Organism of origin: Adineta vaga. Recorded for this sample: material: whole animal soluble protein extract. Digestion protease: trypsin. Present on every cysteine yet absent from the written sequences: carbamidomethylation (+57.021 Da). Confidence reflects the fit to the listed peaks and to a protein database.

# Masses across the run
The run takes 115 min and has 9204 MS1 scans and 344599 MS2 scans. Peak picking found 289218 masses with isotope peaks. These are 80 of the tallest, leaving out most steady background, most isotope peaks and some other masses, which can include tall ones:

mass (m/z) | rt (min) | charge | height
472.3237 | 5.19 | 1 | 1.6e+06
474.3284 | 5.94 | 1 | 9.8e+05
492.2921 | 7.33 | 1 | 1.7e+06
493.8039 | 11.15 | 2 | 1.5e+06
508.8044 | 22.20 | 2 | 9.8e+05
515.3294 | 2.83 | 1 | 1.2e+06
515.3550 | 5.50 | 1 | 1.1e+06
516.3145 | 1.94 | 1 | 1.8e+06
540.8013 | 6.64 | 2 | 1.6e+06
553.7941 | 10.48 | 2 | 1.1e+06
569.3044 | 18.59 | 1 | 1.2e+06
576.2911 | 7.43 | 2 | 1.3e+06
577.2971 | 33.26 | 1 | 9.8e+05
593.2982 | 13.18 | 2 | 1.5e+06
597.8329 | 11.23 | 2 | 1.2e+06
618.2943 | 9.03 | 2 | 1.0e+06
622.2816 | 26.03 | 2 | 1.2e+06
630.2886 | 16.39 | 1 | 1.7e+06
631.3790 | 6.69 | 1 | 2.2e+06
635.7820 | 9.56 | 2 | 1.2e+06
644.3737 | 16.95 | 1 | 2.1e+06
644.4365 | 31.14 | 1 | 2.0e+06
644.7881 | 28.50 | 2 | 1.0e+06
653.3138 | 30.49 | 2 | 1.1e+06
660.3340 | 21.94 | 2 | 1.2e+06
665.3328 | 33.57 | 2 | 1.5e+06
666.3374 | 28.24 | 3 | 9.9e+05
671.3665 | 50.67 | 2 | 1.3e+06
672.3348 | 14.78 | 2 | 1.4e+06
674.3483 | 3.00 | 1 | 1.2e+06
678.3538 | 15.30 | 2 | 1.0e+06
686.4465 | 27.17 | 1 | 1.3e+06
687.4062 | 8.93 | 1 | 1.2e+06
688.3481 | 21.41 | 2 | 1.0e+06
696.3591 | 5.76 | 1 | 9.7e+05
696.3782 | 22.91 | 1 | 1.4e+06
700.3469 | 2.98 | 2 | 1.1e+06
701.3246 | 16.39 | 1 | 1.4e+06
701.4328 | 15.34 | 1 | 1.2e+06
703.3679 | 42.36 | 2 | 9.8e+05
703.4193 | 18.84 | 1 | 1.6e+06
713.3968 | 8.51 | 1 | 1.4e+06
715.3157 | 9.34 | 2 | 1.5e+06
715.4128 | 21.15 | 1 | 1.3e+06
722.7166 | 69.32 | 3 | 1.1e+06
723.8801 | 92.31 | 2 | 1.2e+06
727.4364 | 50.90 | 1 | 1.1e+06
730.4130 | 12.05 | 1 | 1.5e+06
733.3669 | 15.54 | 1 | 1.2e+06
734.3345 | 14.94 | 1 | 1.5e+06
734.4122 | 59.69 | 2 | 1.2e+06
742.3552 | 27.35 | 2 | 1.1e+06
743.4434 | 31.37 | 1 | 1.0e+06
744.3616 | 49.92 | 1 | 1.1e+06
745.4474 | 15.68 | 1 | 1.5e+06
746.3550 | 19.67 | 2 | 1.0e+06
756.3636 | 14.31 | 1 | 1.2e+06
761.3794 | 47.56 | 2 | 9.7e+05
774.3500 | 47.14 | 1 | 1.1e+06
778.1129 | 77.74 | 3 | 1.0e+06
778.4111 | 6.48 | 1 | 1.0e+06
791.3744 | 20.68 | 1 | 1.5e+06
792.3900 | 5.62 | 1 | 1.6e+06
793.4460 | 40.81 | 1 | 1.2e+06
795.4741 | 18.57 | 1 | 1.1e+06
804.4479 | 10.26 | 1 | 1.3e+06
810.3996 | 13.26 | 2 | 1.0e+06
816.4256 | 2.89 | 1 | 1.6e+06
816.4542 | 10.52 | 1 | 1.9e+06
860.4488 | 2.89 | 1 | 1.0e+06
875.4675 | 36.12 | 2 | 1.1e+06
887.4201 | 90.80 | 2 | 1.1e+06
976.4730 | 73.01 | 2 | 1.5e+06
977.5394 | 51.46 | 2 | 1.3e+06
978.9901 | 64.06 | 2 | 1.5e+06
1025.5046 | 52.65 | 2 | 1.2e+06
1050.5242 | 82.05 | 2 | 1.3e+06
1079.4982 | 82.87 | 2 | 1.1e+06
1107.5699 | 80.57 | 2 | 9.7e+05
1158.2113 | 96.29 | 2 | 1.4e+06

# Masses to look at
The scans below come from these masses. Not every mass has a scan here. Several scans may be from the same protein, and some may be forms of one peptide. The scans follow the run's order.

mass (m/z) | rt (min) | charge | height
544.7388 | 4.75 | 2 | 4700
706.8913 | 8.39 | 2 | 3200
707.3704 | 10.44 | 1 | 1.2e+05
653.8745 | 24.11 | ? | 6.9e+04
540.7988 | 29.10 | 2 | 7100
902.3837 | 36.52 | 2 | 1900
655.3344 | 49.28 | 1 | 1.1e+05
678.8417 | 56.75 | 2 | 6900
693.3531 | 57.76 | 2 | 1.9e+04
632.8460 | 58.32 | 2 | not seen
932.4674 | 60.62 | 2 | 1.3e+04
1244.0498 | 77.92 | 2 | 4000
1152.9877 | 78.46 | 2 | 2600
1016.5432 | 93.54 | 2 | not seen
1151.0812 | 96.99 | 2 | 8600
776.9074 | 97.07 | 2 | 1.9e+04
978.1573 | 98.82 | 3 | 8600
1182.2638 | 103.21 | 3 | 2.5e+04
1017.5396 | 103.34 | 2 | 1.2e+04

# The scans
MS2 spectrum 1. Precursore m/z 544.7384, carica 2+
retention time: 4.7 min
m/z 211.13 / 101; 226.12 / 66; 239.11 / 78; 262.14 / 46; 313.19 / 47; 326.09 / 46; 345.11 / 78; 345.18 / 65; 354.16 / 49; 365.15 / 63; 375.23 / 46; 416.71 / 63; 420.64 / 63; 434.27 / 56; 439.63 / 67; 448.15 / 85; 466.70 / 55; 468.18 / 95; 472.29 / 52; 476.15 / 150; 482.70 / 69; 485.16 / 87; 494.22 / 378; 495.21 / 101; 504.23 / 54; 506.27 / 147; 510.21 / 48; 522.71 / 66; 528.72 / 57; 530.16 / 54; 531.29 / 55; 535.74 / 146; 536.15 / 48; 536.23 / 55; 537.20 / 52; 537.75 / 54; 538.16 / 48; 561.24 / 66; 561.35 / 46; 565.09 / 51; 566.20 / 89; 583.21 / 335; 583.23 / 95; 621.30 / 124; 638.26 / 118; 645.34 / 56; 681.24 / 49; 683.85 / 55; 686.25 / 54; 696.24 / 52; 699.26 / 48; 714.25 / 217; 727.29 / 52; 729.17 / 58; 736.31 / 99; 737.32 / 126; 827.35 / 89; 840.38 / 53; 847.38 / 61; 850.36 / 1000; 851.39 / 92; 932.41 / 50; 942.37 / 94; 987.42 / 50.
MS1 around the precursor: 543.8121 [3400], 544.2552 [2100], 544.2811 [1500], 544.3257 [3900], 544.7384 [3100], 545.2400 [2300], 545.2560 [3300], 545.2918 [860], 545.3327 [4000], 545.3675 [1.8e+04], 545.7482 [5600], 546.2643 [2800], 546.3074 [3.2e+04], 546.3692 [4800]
Explained peaks: 239.11 [b2], 262.14 [y2], 345.11 [NDD internal], 375.23 [y3], 468.18 [b4], 476.15 [NDDM internal], 494.22 [y8++], 506.27 [y4], 535.74 [precursor-H2O++], 536.23 [precursor-NH3++], 583.21 [b5], 696.24 [b6-H2O], 714.25 [b6], 736.31 [y6], 827.35 [b7], 850.36 [y7], 942.37 [b8], 987.42 [y8]
Possible identities:
#1 THNDDMIDK - fairly confident
#2 THNDDMVEK - doubtful
Another sequence also explains some of the peaks.
From: a variant or close relative of Exportin-1/Importin-beta-like domain-containing protein (EDS130_LOCUS16608, A0A814JEP5, Adineta ricciae)

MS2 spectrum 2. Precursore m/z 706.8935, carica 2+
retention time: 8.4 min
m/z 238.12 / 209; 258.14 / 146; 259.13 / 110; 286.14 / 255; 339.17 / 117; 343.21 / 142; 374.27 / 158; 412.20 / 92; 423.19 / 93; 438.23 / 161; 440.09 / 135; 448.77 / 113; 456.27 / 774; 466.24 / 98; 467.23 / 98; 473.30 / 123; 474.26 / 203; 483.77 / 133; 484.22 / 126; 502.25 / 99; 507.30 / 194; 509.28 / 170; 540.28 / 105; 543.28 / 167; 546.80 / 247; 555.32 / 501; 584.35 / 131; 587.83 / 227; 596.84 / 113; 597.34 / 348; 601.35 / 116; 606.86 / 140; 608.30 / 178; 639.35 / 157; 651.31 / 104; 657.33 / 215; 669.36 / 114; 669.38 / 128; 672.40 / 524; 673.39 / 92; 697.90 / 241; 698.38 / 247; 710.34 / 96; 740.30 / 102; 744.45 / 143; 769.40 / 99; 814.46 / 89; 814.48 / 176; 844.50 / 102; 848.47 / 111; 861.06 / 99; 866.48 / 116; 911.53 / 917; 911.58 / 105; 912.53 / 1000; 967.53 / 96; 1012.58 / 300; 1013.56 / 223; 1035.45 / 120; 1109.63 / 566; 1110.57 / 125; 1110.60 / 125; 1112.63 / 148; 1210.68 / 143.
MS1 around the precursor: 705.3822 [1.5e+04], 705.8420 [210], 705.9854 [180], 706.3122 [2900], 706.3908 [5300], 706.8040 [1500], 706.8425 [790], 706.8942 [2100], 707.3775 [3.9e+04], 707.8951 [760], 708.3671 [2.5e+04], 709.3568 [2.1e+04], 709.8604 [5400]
Explained peaks: no ion series assigned
Possible identities: unknown

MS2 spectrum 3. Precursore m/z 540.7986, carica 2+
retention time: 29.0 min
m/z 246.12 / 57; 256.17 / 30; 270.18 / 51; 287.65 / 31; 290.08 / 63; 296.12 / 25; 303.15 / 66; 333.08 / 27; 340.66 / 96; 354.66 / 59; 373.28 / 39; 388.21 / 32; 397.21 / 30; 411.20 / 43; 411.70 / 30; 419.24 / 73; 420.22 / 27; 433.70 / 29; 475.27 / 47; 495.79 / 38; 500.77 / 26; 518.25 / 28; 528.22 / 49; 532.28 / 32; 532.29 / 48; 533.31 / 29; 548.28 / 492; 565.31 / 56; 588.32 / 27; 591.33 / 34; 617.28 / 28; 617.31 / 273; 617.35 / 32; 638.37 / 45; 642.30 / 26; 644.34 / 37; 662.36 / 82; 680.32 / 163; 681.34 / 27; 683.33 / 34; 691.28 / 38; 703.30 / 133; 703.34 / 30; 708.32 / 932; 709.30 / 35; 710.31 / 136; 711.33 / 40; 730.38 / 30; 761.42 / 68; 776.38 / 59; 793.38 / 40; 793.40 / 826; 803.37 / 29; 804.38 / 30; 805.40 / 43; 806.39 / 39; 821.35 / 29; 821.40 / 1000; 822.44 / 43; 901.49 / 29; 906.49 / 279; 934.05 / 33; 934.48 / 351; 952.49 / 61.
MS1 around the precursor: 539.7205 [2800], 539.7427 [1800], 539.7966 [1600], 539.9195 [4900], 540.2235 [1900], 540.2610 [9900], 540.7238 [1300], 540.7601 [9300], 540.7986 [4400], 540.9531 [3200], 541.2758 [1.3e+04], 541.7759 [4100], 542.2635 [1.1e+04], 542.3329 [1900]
Explained peaks: 290.08 [EC internal], 303.15 [b2-NH3], 354.66 [b5++], 373.28 [y3], 411.20 [b6++], 419.24 [b3], 532.29 [precursor-NH3++], 533.31 [y4], 548.28 [b4], 644.34 [y5-H2O], 662.36 [y5], 680.32 [a5], 691.28 [b5-NH3], 708.32 [b5], 761.42 [y6], 793.40 [a6], 821.40 [b6], 906.49 [a7], 934.48 [b7]
Possible identities:
#1 YRVECLIK - confident
From: Exportin-1/Importin-beta-like domain-containing protein (EDS130_LOCUS16608, A0A814JEP5, Adineta ricciae)

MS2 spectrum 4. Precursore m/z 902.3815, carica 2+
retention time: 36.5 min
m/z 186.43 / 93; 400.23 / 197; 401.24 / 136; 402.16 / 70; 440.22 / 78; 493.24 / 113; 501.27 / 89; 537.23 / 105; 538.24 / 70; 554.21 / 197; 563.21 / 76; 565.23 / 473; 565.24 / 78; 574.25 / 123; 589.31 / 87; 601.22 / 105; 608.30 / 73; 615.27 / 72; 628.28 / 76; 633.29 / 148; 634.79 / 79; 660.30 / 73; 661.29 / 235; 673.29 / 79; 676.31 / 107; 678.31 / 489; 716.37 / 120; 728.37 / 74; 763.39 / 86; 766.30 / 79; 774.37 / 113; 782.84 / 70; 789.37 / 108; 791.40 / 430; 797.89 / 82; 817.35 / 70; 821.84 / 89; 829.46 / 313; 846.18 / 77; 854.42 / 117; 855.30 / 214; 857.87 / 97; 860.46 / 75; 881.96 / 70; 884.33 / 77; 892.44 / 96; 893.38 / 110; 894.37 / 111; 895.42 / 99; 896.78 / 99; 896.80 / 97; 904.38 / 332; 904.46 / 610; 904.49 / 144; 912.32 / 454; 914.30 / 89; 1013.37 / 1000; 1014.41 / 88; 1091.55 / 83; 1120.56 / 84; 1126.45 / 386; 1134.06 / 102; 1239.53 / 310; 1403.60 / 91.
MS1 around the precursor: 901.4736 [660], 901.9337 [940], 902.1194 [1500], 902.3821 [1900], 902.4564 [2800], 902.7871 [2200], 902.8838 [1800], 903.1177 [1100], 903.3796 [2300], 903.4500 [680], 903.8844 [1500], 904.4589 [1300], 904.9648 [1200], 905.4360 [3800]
Explained peaks: 402.16 [b4], 537.23 [a5], 554.21 [y4], 565.23 [b5], 660.30 [b6-H2O], 661.29 [b6-NH3], 678.31 [b6], 774.37 [b7-NH3], 791.40 [b7], 855.30 [y7], 892.44 [b8], 893.38 [precursor-H2O++], 912.32 [y8], 1013.37 [y9], 1126.45 [y10], 1239.53 [y11]
Possible identities:
#1 ADSQYLITGGEDCSCK - fairly confident
From: G-protein coupled receptors family 1 profile domain-containing protein (XAT740_LOCUS37976, A0A815R5Z7, Adineta ricciae)

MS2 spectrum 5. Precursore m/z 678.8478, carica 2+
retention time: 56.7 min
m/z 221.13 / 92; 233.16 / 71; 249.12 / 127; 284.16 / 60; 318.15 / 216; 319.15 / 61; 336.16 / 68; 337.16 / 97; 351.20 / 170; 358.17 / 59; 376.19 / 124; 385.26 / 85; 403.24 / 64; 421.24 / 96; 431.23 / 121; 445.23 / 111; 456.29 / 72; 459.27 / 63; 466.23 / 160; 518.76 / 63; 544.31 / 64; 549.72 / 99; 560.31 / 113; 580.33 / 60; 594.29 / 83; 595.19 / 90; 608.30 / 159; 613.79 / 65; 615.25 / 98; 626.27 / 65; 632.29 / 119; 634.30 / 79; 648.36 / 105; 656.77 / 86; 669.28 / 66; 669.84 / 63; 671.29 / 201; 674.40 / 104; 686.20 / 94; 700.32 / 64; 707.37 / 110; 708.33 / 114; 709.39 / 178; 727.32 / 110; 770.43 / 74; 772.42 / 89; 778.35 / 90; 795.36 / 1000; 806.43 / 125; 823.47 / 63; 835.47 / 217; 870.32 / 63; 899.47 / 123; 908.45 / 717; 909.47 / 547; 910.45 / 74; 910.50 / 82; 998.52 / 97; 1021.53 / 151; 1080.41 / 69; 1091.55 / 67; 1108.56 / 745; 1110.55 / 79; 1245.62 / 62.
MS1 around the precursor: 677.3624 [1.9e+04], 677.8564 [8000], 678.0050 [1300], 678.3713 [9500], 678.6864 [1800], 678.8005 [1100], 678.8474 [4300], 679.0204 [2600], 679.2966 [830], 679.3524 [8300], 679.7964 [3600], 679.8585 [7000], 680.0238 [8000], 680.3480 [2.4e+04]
Explained peaks: 221.13 [a2], 249.12 [b2], 318.15 [b3-H2O], 336.16 [b3], 351.20 [y3], 431.23 [b4-H2O], 466.23 [y4], 544.31 [b5-H2O], 594.29 [y5], 669.84 [precursor-H2O++], 708.33 [y6], 778.35 [y7-NH3], 795.36 [y7], 908.45 [y8], 1021.53 [y9], 1108.56 [y10]
Possible identities:
#1 TFSILSNQDGFK - confident
From: Exportin-1/Importin-beta-like domain-containing protein (EDS130_LOCUS16608, A0A814JEP5, Adineta ricciae)

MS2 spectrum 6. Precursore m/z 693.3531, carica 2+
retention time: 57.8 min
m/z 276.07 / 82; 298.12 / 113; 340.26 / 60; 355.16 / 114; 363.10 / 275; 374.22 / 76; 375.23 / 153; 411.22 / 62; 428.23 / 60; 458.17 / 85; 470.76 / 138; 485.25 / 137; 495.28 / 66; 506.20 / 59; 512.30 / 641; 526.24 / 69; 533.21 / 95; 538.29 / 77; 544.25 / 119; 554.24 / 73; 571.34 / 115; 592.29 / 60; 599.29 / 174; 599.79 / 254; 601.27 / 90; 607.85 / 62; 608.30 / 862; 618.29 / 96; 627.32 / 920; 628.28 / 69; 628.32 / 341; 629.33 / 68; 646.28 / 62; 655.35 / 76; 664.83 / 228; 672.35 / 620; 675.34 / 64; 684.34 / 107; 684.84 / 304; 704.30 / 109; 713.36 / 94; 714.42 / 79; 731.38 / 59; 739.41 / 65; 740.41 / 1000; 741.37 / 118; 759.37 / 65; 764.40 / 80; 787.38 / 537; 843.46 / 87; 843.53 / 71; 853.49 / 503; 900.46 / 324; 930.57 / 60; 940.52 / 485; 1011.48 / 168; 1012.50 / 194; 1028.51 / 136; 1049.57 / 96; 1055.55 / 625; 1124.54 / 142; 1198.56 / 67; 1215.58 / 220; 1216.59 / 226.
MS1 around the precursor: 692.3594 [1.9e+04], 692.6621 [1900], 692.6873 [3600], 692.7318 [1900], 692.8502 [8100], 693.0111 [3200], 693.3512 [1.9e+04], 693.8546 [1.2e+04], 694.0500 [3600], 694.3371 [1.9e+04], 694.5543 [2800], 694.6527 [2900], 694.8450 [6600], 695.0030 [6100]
Explained peaks: 276.07 [CD internal], 363.10 [CDS internal], 375.23 [y3], 470.76 [y8++], 495.28 [y4-NH3], 512.30 [y4], 533.21 [b5], 599.29 [y10-H2O++], 599.79 [y10-NH3++], 608.30 [y10++], 618.29 [a6], 627.32 [y5], 628.28 [b6-H2O], 646.28 [b6], 664.83 [y11++], 684.34 [precursor-H2O++], 684.84 [precursor-NH3++], 731.38 [a7], 740.41 [y6], 741.37 [b7-H2O], 759.37 [b7], 853.49 [y7], 940.52 [y8], 1055.55 [y9], 1124.54 [b10], 1198.56 [y10-NH3], 1215.58 [y10], 1216.59 [y10 M+1]
Possible identities:
#1 GLCDSLLDHLSR - fairly confident
From: Exportin-1/Importin-beta-like domain-containing protein (EDS130_LOCUS16608, A0A814JEP5, Adineta ricciae)
Apparently also in the isolation window: LGWQIDPFGHSK (2+, m/z 692.86): 428.23 [y4], 485.25 [b4], 672.35 [y6], 713.36 [b6], 787.38 [y7], 900.46 [y8], 1028.51 [y9]

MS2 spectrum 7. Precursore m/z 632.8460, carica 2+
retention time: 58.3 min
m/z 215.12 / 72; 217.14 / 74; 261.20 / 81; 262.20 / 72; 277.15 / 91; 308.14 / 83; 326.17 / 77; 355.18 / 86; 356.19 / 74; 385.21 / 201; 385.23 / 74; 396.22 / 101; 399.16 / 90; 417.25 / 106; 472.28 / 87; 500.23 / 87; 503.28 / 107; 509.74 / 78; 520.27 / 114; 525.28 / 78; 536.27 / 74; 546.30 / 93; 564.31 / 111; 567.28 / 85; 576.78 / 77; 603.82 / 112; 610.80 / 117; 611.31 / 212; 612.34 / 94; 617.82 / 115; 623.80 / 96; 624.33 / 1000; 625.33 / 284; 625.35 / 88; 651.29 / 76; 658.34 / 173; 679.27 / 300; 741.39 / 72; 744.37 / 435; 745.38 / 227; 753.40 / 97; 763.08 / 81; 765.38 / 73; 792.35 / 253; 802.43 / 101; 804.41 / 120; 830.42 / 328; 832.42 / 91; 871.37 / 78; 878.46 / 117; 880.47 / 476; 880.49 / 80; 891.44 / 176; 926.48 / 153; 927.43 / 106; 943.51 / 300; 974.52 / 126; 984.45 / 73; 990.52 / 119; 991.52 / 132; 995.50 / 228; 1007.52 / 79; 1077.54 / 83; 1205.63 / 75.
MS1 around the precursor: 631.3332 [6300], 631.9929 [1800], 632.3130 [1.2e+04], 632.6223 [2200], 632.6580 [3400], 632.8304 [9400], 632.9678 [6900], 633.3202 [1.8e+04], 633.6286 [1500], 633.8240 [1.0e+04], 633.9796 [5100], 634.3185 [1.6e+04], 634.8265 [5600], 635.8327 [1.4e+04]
Explained peaks: 385.21 [b3], 624.33 [precursor-NH3++], 658.34 [b5], 802.43 [a7], 830.42 [b7], 880.47 [y7], 926.48 [b8-NH3], 943.51 [b8], 995.50 [y8]
Possible identities:
#1 RLDCLTAIFR - confident
From: Exportin-1/Importin-beta-like domain-containing protein (EDS130_LOCUS16608, A0A814JEP5, Adineta ricciae)

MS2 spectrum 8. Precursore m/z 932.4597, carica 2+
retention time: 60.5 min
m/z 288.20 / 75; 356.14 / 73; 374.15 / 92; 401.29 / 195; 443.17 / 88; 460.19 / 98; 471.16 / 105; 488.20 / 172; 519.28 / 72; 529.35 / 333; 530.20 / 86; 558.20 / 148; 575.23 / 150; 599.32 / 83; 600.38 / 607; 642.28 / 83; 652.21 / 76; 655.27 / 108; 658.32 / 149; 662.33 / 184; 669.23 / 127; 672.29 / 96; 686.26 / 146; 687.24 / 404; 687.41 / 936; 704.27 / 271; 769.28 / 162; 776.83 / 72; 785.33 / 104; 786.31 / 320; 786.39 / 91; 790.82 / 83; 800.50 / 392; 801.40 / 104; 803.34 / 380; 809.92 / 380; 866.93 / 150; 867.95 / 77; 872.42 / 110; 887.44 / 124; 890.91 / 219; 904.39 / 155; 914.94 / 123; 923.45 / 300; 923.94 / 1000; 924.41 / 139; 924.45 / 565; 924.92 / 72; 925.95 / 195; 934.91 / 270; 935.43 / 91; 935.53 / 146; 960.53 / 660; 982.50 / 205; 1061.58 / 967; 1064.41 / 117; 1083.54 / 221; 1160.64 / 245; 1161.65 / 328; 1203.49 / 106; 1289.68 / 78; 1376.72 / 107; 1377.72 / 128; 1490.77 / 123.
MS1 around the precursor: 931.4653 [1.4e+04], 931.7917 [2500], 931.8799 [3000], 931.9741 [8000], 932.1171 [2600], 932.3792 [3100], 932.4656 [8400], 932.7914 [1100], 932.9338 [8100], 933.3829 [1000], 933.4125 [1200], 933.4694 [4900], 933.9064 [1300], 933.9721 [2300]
Explained peaks: 288.20 [y2], 356.14 [b3-H2O], 374.15 [b3], 401.29 [y3], 471.16 [b4-NH3], 488.20 [b4], 529.35 [y4], 558.20 [b5-NH3], 575.23 [b5], 600.38 [y5], 686.26 [b6-H2O], 687.24 [b6-NH3], 687.41 [y6], 704.27 [b6], 785.33 [b7-H2O], 786.31 [b7-NH3], 800.50 [y7], 801.40 [y14-NH3++], 803.34 [b7], 809.92 [y14++], 866.93 [y15++], 904.39 [b8], 923.45 [precursor-H2O++], 923.94 [precursor-NH3++], 960.53 [y8], 1061.58 [y9], 1064.41 [b9], 1160.64 [y10], 1161.65 [y10 M+1], 1289.68 [y11], 1376.72 [y12], 1377.72 [y12 M+1], 1490.77 [y13]
Possible identities:
#1 MNQNSEVTCLSAQILR - confident
From: a variant or close relative of Exportin-1/Importin-beta-like domain-containing protein (EDS130_LOCUS16608, A0A814JEP5, Adineta ricciae)

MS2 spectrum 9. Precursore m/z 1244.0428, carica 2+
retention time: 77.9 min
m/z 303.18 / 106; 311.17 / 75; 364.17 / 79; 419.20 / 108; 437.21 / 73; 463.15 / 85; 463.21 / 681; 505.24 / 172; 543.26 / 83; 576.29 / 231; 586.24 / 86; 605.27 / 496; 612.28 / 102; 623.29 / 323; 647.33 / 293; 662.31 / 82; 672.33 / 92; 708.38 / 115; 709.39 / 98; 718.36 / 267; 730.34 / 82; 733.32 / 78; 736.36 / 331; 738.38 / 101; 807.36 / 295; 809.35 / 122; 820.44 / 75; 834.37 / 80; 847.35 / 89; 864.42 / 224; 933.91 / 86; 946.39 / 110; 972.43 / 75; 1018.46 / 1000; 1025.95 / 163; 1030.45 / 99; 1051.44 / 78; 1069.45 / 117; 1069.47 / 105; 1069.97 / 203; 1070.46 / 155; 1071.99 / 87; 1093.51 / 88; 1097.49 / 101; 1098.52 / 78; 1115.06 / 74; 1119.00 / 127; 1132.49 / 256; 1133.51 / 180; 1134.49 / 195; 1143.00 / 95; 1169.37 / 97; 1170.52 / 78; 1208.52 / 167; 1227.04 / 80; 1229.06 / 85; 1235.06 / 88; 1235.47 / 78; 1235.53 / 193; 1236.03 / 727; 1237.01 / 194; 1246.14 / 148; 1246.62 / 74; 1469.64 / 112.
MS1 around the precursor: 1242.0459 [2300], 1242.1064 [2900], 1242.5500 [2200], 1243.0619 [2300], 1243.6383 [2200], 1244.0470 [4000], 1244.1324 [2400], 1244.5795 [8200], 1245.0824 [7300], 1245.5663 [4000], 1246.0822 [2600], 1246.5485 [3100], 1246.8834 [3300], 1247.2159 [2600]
Explained peaks: 303.18 [y2], 419.20 [b4-H2O], 437.21 [b4], 463.21 [y3], 543.26 [WLQD internal], 576.29 [y4], 605.27 [b5-H2O], 623.29 [b5], 647.33 [y5], 708.38 [a6], 718.36 [b6-H2O], 736.36 [b6], 807.36 [y6], 864.42 [b7], 1018.46 [y8], 1025.95 [y16++], 1069.47 [y17++], 1069.97 [y17++ M+1], 1093.51 [b9], 1119.00 [y18++], 1132.49 [y9], 1208.52 [b10], 1235.06 [precursor-H2O++], 1235.53 [precursor-NH3++], 1469.64 [b12]
Possible identities:
#1 SYVSWLQDNDFNPNCALCQR - confident
From: RING-type domain-containing protein (OKA104_LOCUS15126, A0A818XJQ6, Adineta steineri)

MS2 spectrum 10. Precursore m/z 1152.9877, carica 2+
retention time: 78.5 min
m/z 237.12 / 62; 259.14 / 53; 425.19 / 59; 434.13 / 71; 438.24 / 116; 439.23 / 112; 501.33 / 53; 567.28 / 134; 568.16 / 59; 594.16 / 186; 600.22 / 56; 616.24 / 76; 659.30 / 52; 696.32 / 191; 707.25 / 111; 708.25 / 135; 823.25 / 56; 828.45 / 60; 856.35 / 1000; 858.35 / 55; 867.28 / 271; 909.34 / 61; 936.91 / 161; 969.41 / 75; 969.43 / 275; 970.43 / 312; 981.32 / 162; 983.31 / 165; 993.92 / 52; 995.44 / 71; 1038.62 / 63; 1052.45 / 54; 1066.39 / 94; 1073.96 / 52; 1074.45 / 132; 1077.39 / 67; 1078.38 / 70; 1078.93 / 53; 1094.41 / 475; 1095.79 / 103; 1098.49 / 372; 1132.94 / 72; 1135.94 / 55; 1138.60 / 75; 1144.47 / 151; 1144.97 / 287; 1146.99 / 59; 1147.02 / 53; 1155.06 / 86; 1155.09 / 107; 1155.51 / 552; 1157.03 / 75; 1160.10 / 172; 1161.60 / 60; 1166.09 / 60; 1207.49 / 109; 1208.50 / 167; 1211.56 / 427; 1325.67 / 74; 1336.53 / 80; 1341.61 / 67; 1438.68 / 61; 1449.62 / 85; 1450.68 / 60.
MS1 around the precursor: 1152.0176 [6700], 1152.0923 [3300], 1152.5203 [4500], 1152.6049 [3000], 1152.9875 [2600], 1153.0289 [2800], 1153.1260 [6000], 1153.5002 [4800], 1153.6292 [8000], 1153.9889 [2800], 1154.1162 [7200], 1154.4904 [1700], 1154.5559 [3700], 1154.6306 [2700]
Explained peaks: 434.13 [b4], 438.24 [y3], 567.28 [y4], 594.16 [b5], 696.32 [y5], 707.25 [b6], 856.35 [y6], 867.28 [b7], 969.43 [y7], 970.43 [y7 M+1], 981.32 [b8], 993.92 [y15++], 1073.96 [y16++], 1077.39 [b9-NH3], 1094.41 [b9], 1098.49 [y8], 1144.47 [precursor-NH3++], 1144.97 [precursor-NH3++ M+1], 1207.49 [b10], 1211.56 [y9], 1336.53 [b11], 1438.68 [y11], 1449.62 [b12]
Possible identities:
#1 SACDCLCNILELCEEYQK - confident
From: Exportin-1/Importin-beta-like domain-containing protein (EDS130_LOCUS16608, A0A814JEP5, Adineta ricciae)

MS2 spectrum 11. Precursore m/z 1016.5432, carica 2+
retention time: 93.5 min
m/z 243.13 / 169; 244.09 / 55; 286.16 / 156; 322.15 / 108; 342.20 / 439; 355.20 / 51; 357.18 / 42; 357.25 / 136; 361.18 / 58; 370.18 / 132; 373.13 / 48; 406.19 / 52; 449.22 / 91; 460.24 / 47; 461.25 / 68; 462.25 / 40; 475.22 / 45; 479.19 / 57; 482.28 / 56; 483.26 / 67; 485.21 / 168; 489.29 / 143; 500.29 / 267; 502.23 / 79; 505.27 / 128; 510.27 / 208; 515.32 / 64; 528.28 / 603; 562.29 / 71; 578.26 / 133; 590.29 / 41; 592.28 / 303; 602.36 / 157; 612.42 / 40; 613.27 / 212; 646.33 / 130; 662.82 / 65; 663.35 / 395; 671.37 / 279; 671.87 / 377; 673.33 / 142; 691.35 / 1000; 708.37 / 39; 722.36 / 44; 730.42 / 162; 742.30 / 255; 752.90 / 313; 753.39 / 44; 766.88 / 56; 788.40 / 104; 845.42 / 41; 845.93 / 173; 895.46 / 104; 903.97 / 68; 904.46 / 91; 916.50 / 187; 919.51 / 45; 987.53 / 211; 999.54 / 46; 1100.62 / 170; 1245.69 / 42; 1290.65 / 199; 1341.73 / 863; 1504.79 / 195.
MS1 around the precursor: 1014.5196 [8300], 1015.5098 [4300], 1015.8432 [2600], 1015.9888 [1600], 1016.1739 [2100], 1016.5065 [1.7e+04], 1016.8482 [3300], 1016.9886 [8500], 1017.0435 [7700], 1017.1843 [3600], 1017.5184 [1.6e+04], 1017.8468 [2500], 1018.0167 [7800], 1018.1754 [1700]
Explained peaks: 243.13 [b2], 286.16 [VW internal], 342.20 [b3], 449.22 [VWY internal], 489.29 [y4], 500.29 [a4], 510.27 [b4-H2O], 528.28 [b4], 602.36 [y5], 663.35 [a5], 671.37 [y12++], 671.87 [y12++ M+1], 673.33 [b5-H2O], 691.35 [b5], 730.42 [y6], 752.90 [y13++], 788.40 [b6], 845.42 [b7], 845.93 [y14++], 895.46 [y15++], 916.50 [y7], 987.53 [y8], 1100.62 [y9], 1341.73 [y12], 1504.79 [y13]
Possible identities:
#1 ELVWYPGSLAWQLNLSR - confident
From: tRNA (cytosine(34)-C(5))-methyltransferase (BJG266_LOCUS10434, A0A813ZLZ5, Adineta steineri)

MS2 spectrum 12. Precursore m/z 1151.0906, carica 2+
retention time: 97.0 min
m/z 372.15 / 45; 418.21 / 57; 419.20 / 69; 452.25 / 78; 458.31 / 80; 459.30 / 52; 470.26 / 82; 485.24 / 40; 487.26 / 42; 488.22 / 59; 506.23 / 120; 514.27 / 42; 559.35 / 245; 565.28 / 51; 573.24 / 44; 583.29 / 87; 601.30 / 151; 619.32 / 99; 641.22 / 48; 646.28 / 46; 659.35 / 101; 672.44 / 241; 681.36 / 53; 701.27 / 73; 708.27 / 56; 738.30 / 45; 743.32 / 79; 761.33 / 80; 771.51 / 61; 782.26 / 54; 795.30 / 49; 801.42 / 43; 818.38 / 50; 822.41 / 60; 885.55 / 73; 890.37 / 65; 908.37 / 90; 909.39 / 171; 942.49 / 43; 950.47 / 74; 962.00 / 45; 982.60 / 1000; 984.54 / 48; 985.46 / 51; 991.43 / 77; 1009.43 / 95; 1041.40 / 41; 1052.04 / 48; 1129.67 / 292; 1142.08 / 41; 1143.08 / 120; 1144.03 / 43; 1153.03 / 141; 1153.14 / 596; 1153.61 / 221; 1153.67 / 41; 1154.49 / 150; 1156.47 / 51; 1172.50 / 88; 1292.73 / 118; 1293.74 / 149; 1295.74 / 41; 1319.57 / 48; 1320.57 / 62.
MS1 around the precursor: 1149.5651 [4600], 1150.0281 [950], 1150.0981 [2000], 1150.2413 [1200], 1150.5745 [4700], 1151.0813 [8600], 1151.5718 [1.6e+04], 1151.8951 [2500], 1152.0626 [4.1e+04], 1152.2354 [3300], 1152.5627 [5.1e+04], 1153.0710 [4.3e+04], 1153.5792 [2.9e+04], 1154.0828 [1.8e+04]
Explained peaks: 419.20 [b4], 458.31 [y4], 488.22 [b5-H2O], 506.23 [b5], 559.35 [y5], 601.30 [b6-H2O], 619.32 [b6], 672.44 [y6], 761.33 [b7-H2O], 771.51 [y7], 885.55 [y8], 890.37 [b8-H2O], 908.37 [b8], 982.60 [y9], 991.43 [b9-H2O], 1009.43 [b9], 1129.67 [y10], 1142.08 [precursor-H2O++], 1154.49 [b10-H2O], 1172.50 [b10], 1292.73 [y11], 1293.74 [y11 M+1], 1319.57 [b11], 1320.57 [b11 M+1]
Possible identities:
#1 SLAM(ox)SLCETYFPNVLTGLIR - confident
From: Exportin-1/Importin-beta-like domain-containing protein (EDS130_LOCUS16608, A0A814JEP5, Adineta ricciae)

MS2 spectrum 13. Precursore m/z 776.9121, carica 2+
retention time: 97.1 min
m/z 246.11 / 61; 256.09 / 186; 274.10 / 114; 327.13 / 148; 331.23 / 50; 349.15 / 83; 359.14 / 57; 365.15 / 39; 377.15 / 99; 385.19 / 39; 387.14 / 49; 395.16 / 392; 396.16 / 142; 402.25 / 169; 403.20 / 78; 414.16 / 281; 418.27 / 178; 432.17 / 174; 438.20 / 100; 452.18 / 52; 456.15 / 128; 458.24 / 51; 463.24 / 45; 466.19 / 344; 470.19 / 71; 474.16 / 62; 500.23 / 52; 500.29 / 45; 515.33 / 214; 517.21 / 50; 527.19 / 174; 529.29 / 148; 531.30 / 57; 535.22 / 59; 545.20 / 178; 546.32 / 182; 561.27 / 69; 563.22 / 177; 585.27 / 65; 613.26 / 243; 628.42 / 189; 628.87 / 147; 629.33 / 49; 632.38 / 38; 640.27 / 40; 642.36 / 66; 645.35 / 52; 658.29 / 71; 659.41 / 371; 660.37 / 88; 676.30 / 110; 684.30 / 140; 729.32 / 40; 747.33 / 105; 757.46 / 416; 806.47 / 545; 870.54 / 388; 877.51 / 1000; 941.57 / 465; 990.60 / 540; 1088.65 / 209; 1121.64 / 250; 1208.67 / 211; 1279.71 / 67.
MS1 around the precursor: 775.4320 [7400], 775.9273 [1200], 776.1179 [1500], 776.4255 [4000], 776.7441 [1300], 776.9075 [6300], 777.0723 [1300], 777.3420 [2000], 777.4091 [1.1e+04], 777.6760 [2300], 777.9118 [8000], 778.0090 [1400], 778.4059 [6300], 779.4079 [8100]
Explained peaks: 246.11 [a3], 256.09 [b3-H2O], 274.10 [b3], 327.13 [b4-H2O], 331.23 [y3], 377.15 [SASM internal], 403.20 [ASMI internal], 414.16 [b5-H2O], 418.27 [y4], 432.17 [b5], 463.24 [MIAF internal], 529.29 [y5-NH3], 535.22 [a6], 545.20 [b6-H2O], 546.32 [y5], 563.22 [b6], 658.29 [b7-H2O], 659.41 [y6], 676.30 [b7], 729.32 [b8-H2O], 747.33 [b8], 806.47 [y7], 877.51 [y8], 990.60 [y9], 1121.64 [y10], 1208.67 [y11], 1279.71 [y12]
Possible identities:
#1 DASASMIAFLQSLAK - confident
From: Exportin-1/Importin-beta-like domain-containing protein (EDS130_LOCUS16608, A0A814JEP5, Adineta ricciae)

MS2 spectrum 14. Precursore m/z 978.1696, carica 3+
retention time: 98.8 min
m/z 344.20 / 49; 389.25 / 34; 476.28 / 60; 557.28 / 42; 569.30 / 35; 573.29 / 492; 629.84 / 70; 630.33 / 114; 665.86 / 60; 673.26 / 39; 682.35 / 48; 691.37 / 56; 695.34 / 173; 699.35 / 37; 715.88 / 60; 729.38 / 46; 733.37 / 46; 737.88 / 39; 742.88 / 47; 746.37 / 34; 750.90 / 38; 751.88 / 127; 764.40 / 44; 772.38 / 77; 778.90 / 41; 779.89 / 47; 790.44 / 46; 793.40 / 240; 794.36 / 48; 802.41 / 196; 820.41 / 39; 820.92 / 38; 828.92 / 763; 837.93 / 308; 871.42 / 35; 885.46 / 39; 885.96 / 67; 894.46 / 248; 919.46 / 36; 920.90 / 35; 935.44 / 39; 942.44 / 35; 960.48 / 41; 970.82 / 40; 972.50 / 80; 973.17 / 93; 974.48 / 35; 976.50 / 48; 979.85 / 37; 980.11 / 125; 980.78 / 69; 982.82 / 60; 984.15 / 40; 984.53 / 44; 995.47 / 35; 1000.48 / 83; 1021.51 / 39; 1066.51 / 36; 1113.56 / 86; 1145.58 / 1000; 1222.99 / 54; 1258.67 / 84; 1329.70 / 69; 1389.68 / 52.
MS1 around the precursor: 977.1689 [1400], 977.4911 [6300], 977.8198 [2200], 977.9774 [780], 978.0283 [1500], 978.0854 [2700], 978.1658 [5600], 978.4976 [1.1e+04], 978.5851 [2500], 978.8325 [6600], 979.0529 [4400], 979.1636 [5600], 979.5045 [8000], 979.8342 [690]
Explained peaks: 389.25 [y3], 476.28 [y4], 557.28 [b10++], 573.29 [y10++], 629.84 [y11++], 673.26 [b6], 691.37 [y6], 695.34 [b12++], 715.88 [y13++], 742.88 [b13-H2O++], 751.88 [b13++], 790.44 [y7], 793.40 [b14-H2O++], 802.41 [b14++], 828.92 [b15-H2O++], 837.93 [b15++], 885.46 [b16-H2O++], 885.96 [b16-H2O++ M+1], 894.46 [b16++], 972.50 [precursor-NH3+++], 1000.48 [b9], 1113.56 [b10], 1145.58 [y10], 1258.67 [y11], 1329.70 [y12], 1389.68 [b12]
Possible identities:
#1 TSSEHMLTLLEFLTALPEEVNTSTIR - fairly confident
From: a variant or close relative of Exportin-1/Importin-beta-like domain-containing protein (EDS130_LOCUS16608, A0A814JEP5, Adineta ricciae)

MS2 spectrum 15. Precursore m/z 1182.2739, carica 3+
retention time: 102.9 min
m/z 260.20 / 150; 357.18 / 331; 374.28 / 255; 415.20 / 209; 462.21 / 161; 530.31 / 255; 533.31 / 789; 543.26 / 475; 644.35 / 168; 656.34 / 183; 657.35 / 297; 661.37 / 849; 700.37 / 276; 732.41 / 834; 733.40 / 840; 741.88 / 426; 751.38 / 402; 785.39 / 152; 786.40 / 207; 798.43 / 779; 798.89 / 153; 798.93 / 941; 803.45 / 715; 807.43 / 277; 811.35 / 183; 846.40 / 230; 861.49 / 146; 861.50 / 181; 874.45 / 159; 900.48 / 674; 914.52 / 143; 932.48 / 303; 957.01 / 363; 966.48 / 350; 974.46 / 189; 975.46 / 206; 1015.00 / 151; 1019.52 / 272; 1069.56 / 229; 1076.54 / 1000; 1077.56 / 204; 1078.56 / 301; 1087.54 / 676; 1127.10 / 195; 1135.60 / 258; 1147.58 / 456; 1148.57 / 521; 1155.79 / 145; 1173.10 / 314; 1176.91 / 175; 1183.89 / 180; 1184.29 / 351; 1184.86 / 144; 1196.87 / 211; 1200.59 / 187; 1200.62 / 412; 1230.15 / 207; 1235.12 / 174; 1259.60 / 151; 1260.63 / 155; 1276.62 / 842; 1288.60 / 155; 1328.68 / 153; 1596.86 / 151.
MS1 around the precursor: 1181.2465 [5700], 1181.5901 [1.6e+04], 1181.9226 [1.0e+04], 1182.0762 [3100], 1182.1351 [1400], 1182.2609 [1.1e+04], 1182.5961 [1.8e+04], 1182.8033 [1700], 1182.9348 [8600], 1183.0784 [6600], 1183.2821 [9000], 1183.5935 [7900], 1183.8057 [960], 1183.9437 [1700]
Explained peaks: 260.20 [y2], 415.20 [WLD internal], 533.31 [y4], 543.26 [WLDQ internal], 644.35 [y5-NH3], 661.37 [y5], 732.41 [y6], 803.45 [y7], 932.48 [y8], 974.46 [y17-H2O++], 1019.52 [y9], 1076.54 [y10], 1147.58 [y11], 1148.57 [y11 M+1], 1259.60 [y12-NH3], 1276.62 [y12]
Possible identities:
#1 QLINDLDQIIQATLWLDQM(ox)EAGSEAAQCLLK - fairly confident
From: Exportin-1/Importin-beta-like domain-containing protein (EDS130_LOCUS16608, A0A814JEP5, Adineta ricciae)

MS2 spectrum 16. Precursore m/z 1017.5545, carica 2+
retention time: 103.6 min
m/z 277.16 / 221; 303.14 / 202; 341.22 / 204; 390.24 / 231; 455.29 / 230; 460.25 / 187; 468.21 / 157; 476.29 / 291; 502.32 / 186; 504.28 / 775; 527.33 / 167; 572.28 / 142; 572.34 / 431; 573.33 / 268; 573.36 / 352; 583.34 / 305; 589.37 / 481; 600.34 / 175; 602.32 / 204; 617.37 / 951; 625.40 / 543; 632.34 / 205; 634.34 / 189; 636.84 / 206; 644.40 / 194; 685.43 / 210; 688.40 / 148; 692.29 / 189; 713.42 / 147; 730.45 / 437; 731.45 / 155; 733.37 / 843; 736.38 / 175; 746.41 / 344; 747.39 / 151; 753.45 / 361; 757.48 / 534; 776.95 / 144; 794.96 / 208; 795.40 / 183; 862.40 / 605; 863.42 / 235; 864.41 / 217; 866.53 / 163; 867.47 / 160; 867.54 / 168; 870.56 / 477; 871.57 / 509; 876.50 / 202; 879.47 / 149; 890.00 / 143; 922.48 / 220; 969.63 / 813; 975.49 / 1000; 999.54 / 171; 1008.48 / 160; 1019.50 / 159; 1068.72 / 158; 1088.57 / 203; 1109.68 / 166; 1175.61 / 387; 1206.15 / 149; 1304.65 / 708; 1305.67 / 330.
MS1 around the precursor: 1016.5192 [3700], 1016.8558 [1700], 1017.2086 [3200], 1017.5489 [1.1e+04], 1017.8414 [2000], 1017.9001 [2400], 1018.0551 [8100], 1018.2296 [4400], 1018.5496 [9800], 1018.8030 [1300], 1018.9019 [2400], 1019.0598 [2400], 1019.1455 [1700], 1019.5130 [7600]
Explained peaks: no ion series assigned
Possible identities: no confident match

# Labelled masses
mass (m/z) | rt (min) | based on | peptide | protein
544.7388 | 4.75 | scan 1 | THNDDMIDK | a variant or close relative of Exportin-1/Importin-beta-like domain-containing protein (A0A814JEP5)
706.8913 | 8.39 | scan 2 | unlabelled | -
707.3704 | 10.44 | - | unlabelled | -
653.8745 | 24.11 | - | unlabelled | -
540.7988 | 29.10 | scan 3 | YRVECLIK | Exportin-1/Importin-beta-like domain-containing protein (A0A814JEP5)
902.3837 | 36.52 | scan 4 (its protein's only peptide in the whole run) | ADSQYLITGGEDCSCK | G-protein coupled receptors family 1 profile domain-containing protein (A0A815R5Z7) (rests on one peptide)
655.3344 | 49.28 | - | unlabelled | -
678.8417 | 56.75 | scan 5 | TFSILSNQDGFK | Exportin-1/Importin-beta-like domain-containing protein (A0A814JEP5)
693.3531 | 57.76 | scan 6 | GLCDSLLDHLSR | Exportin-1/Importin-beta-like domain-containing protein (A0A814JEP5)
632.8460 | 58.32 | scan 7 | RLDCLTAIFR | Exportin-1/Importin-beta-like domain-containing protein (A0A814JEP5)
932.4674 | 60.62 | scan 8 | MNQNSEVTCLSAQILR | a variant or close relative of Exportin-1/Importin-beta-like domain-containing protein (A0A814JEP5)
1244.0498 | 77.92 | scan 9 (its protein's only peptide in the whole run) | SYVSWLQDNDFNPNCALCQR | RING-type domain-containing protein (A0A818XJQ6) (rests on one peptide)
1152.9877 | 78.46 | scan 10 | SACDCLCNILELCEEYQK | Exportin-1/Importin-beta-like domain-containing protein (A0A814JEP5)
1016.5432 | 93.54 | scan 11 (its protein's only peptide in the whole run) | ELVWYPGSLAWQLNLSR | tRNA (cytosine(34)-C(5))-methyltransferase (A0A813ZLZ5) (rests on one peptide)
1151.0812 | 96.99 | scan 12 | SLAM(ox)SLCETYFPNVLTGLIR | Exportin-1/Importin-beta-like domain-containing protein (A0A814JEP5)
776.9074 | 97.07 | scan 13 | DASASMIAFLQSLAK | Exportin-1/Importin-beta-like domain-containing protein (A0A814JEP5)
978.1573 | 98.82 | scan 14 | TSSEHMLTLLEFLTALPEEVNTSTIR | a variant or close relative of Exportin-1/Importin-beta-like domain-containing protein (A0A814JEP5)
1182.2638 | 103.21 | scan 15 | QLINDLDQIIQATLWLDQM(ox)EAGSEAAQCLLK | Exportin-1/Importin-beta-like domain-containing protein (A0A814JEP5)
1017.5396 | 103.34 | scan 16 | unlabelled | -

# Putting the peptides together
- Scans 1, 3, 5, 6, 7, 8, 10, 12, 13, 14 and 15: 11 peptides of Exportin-1/Importin-beta-like domain-containing protein (EDS130_LOCUS16608, A0A814JEP5, Adineta ricciae) or of its close relatives.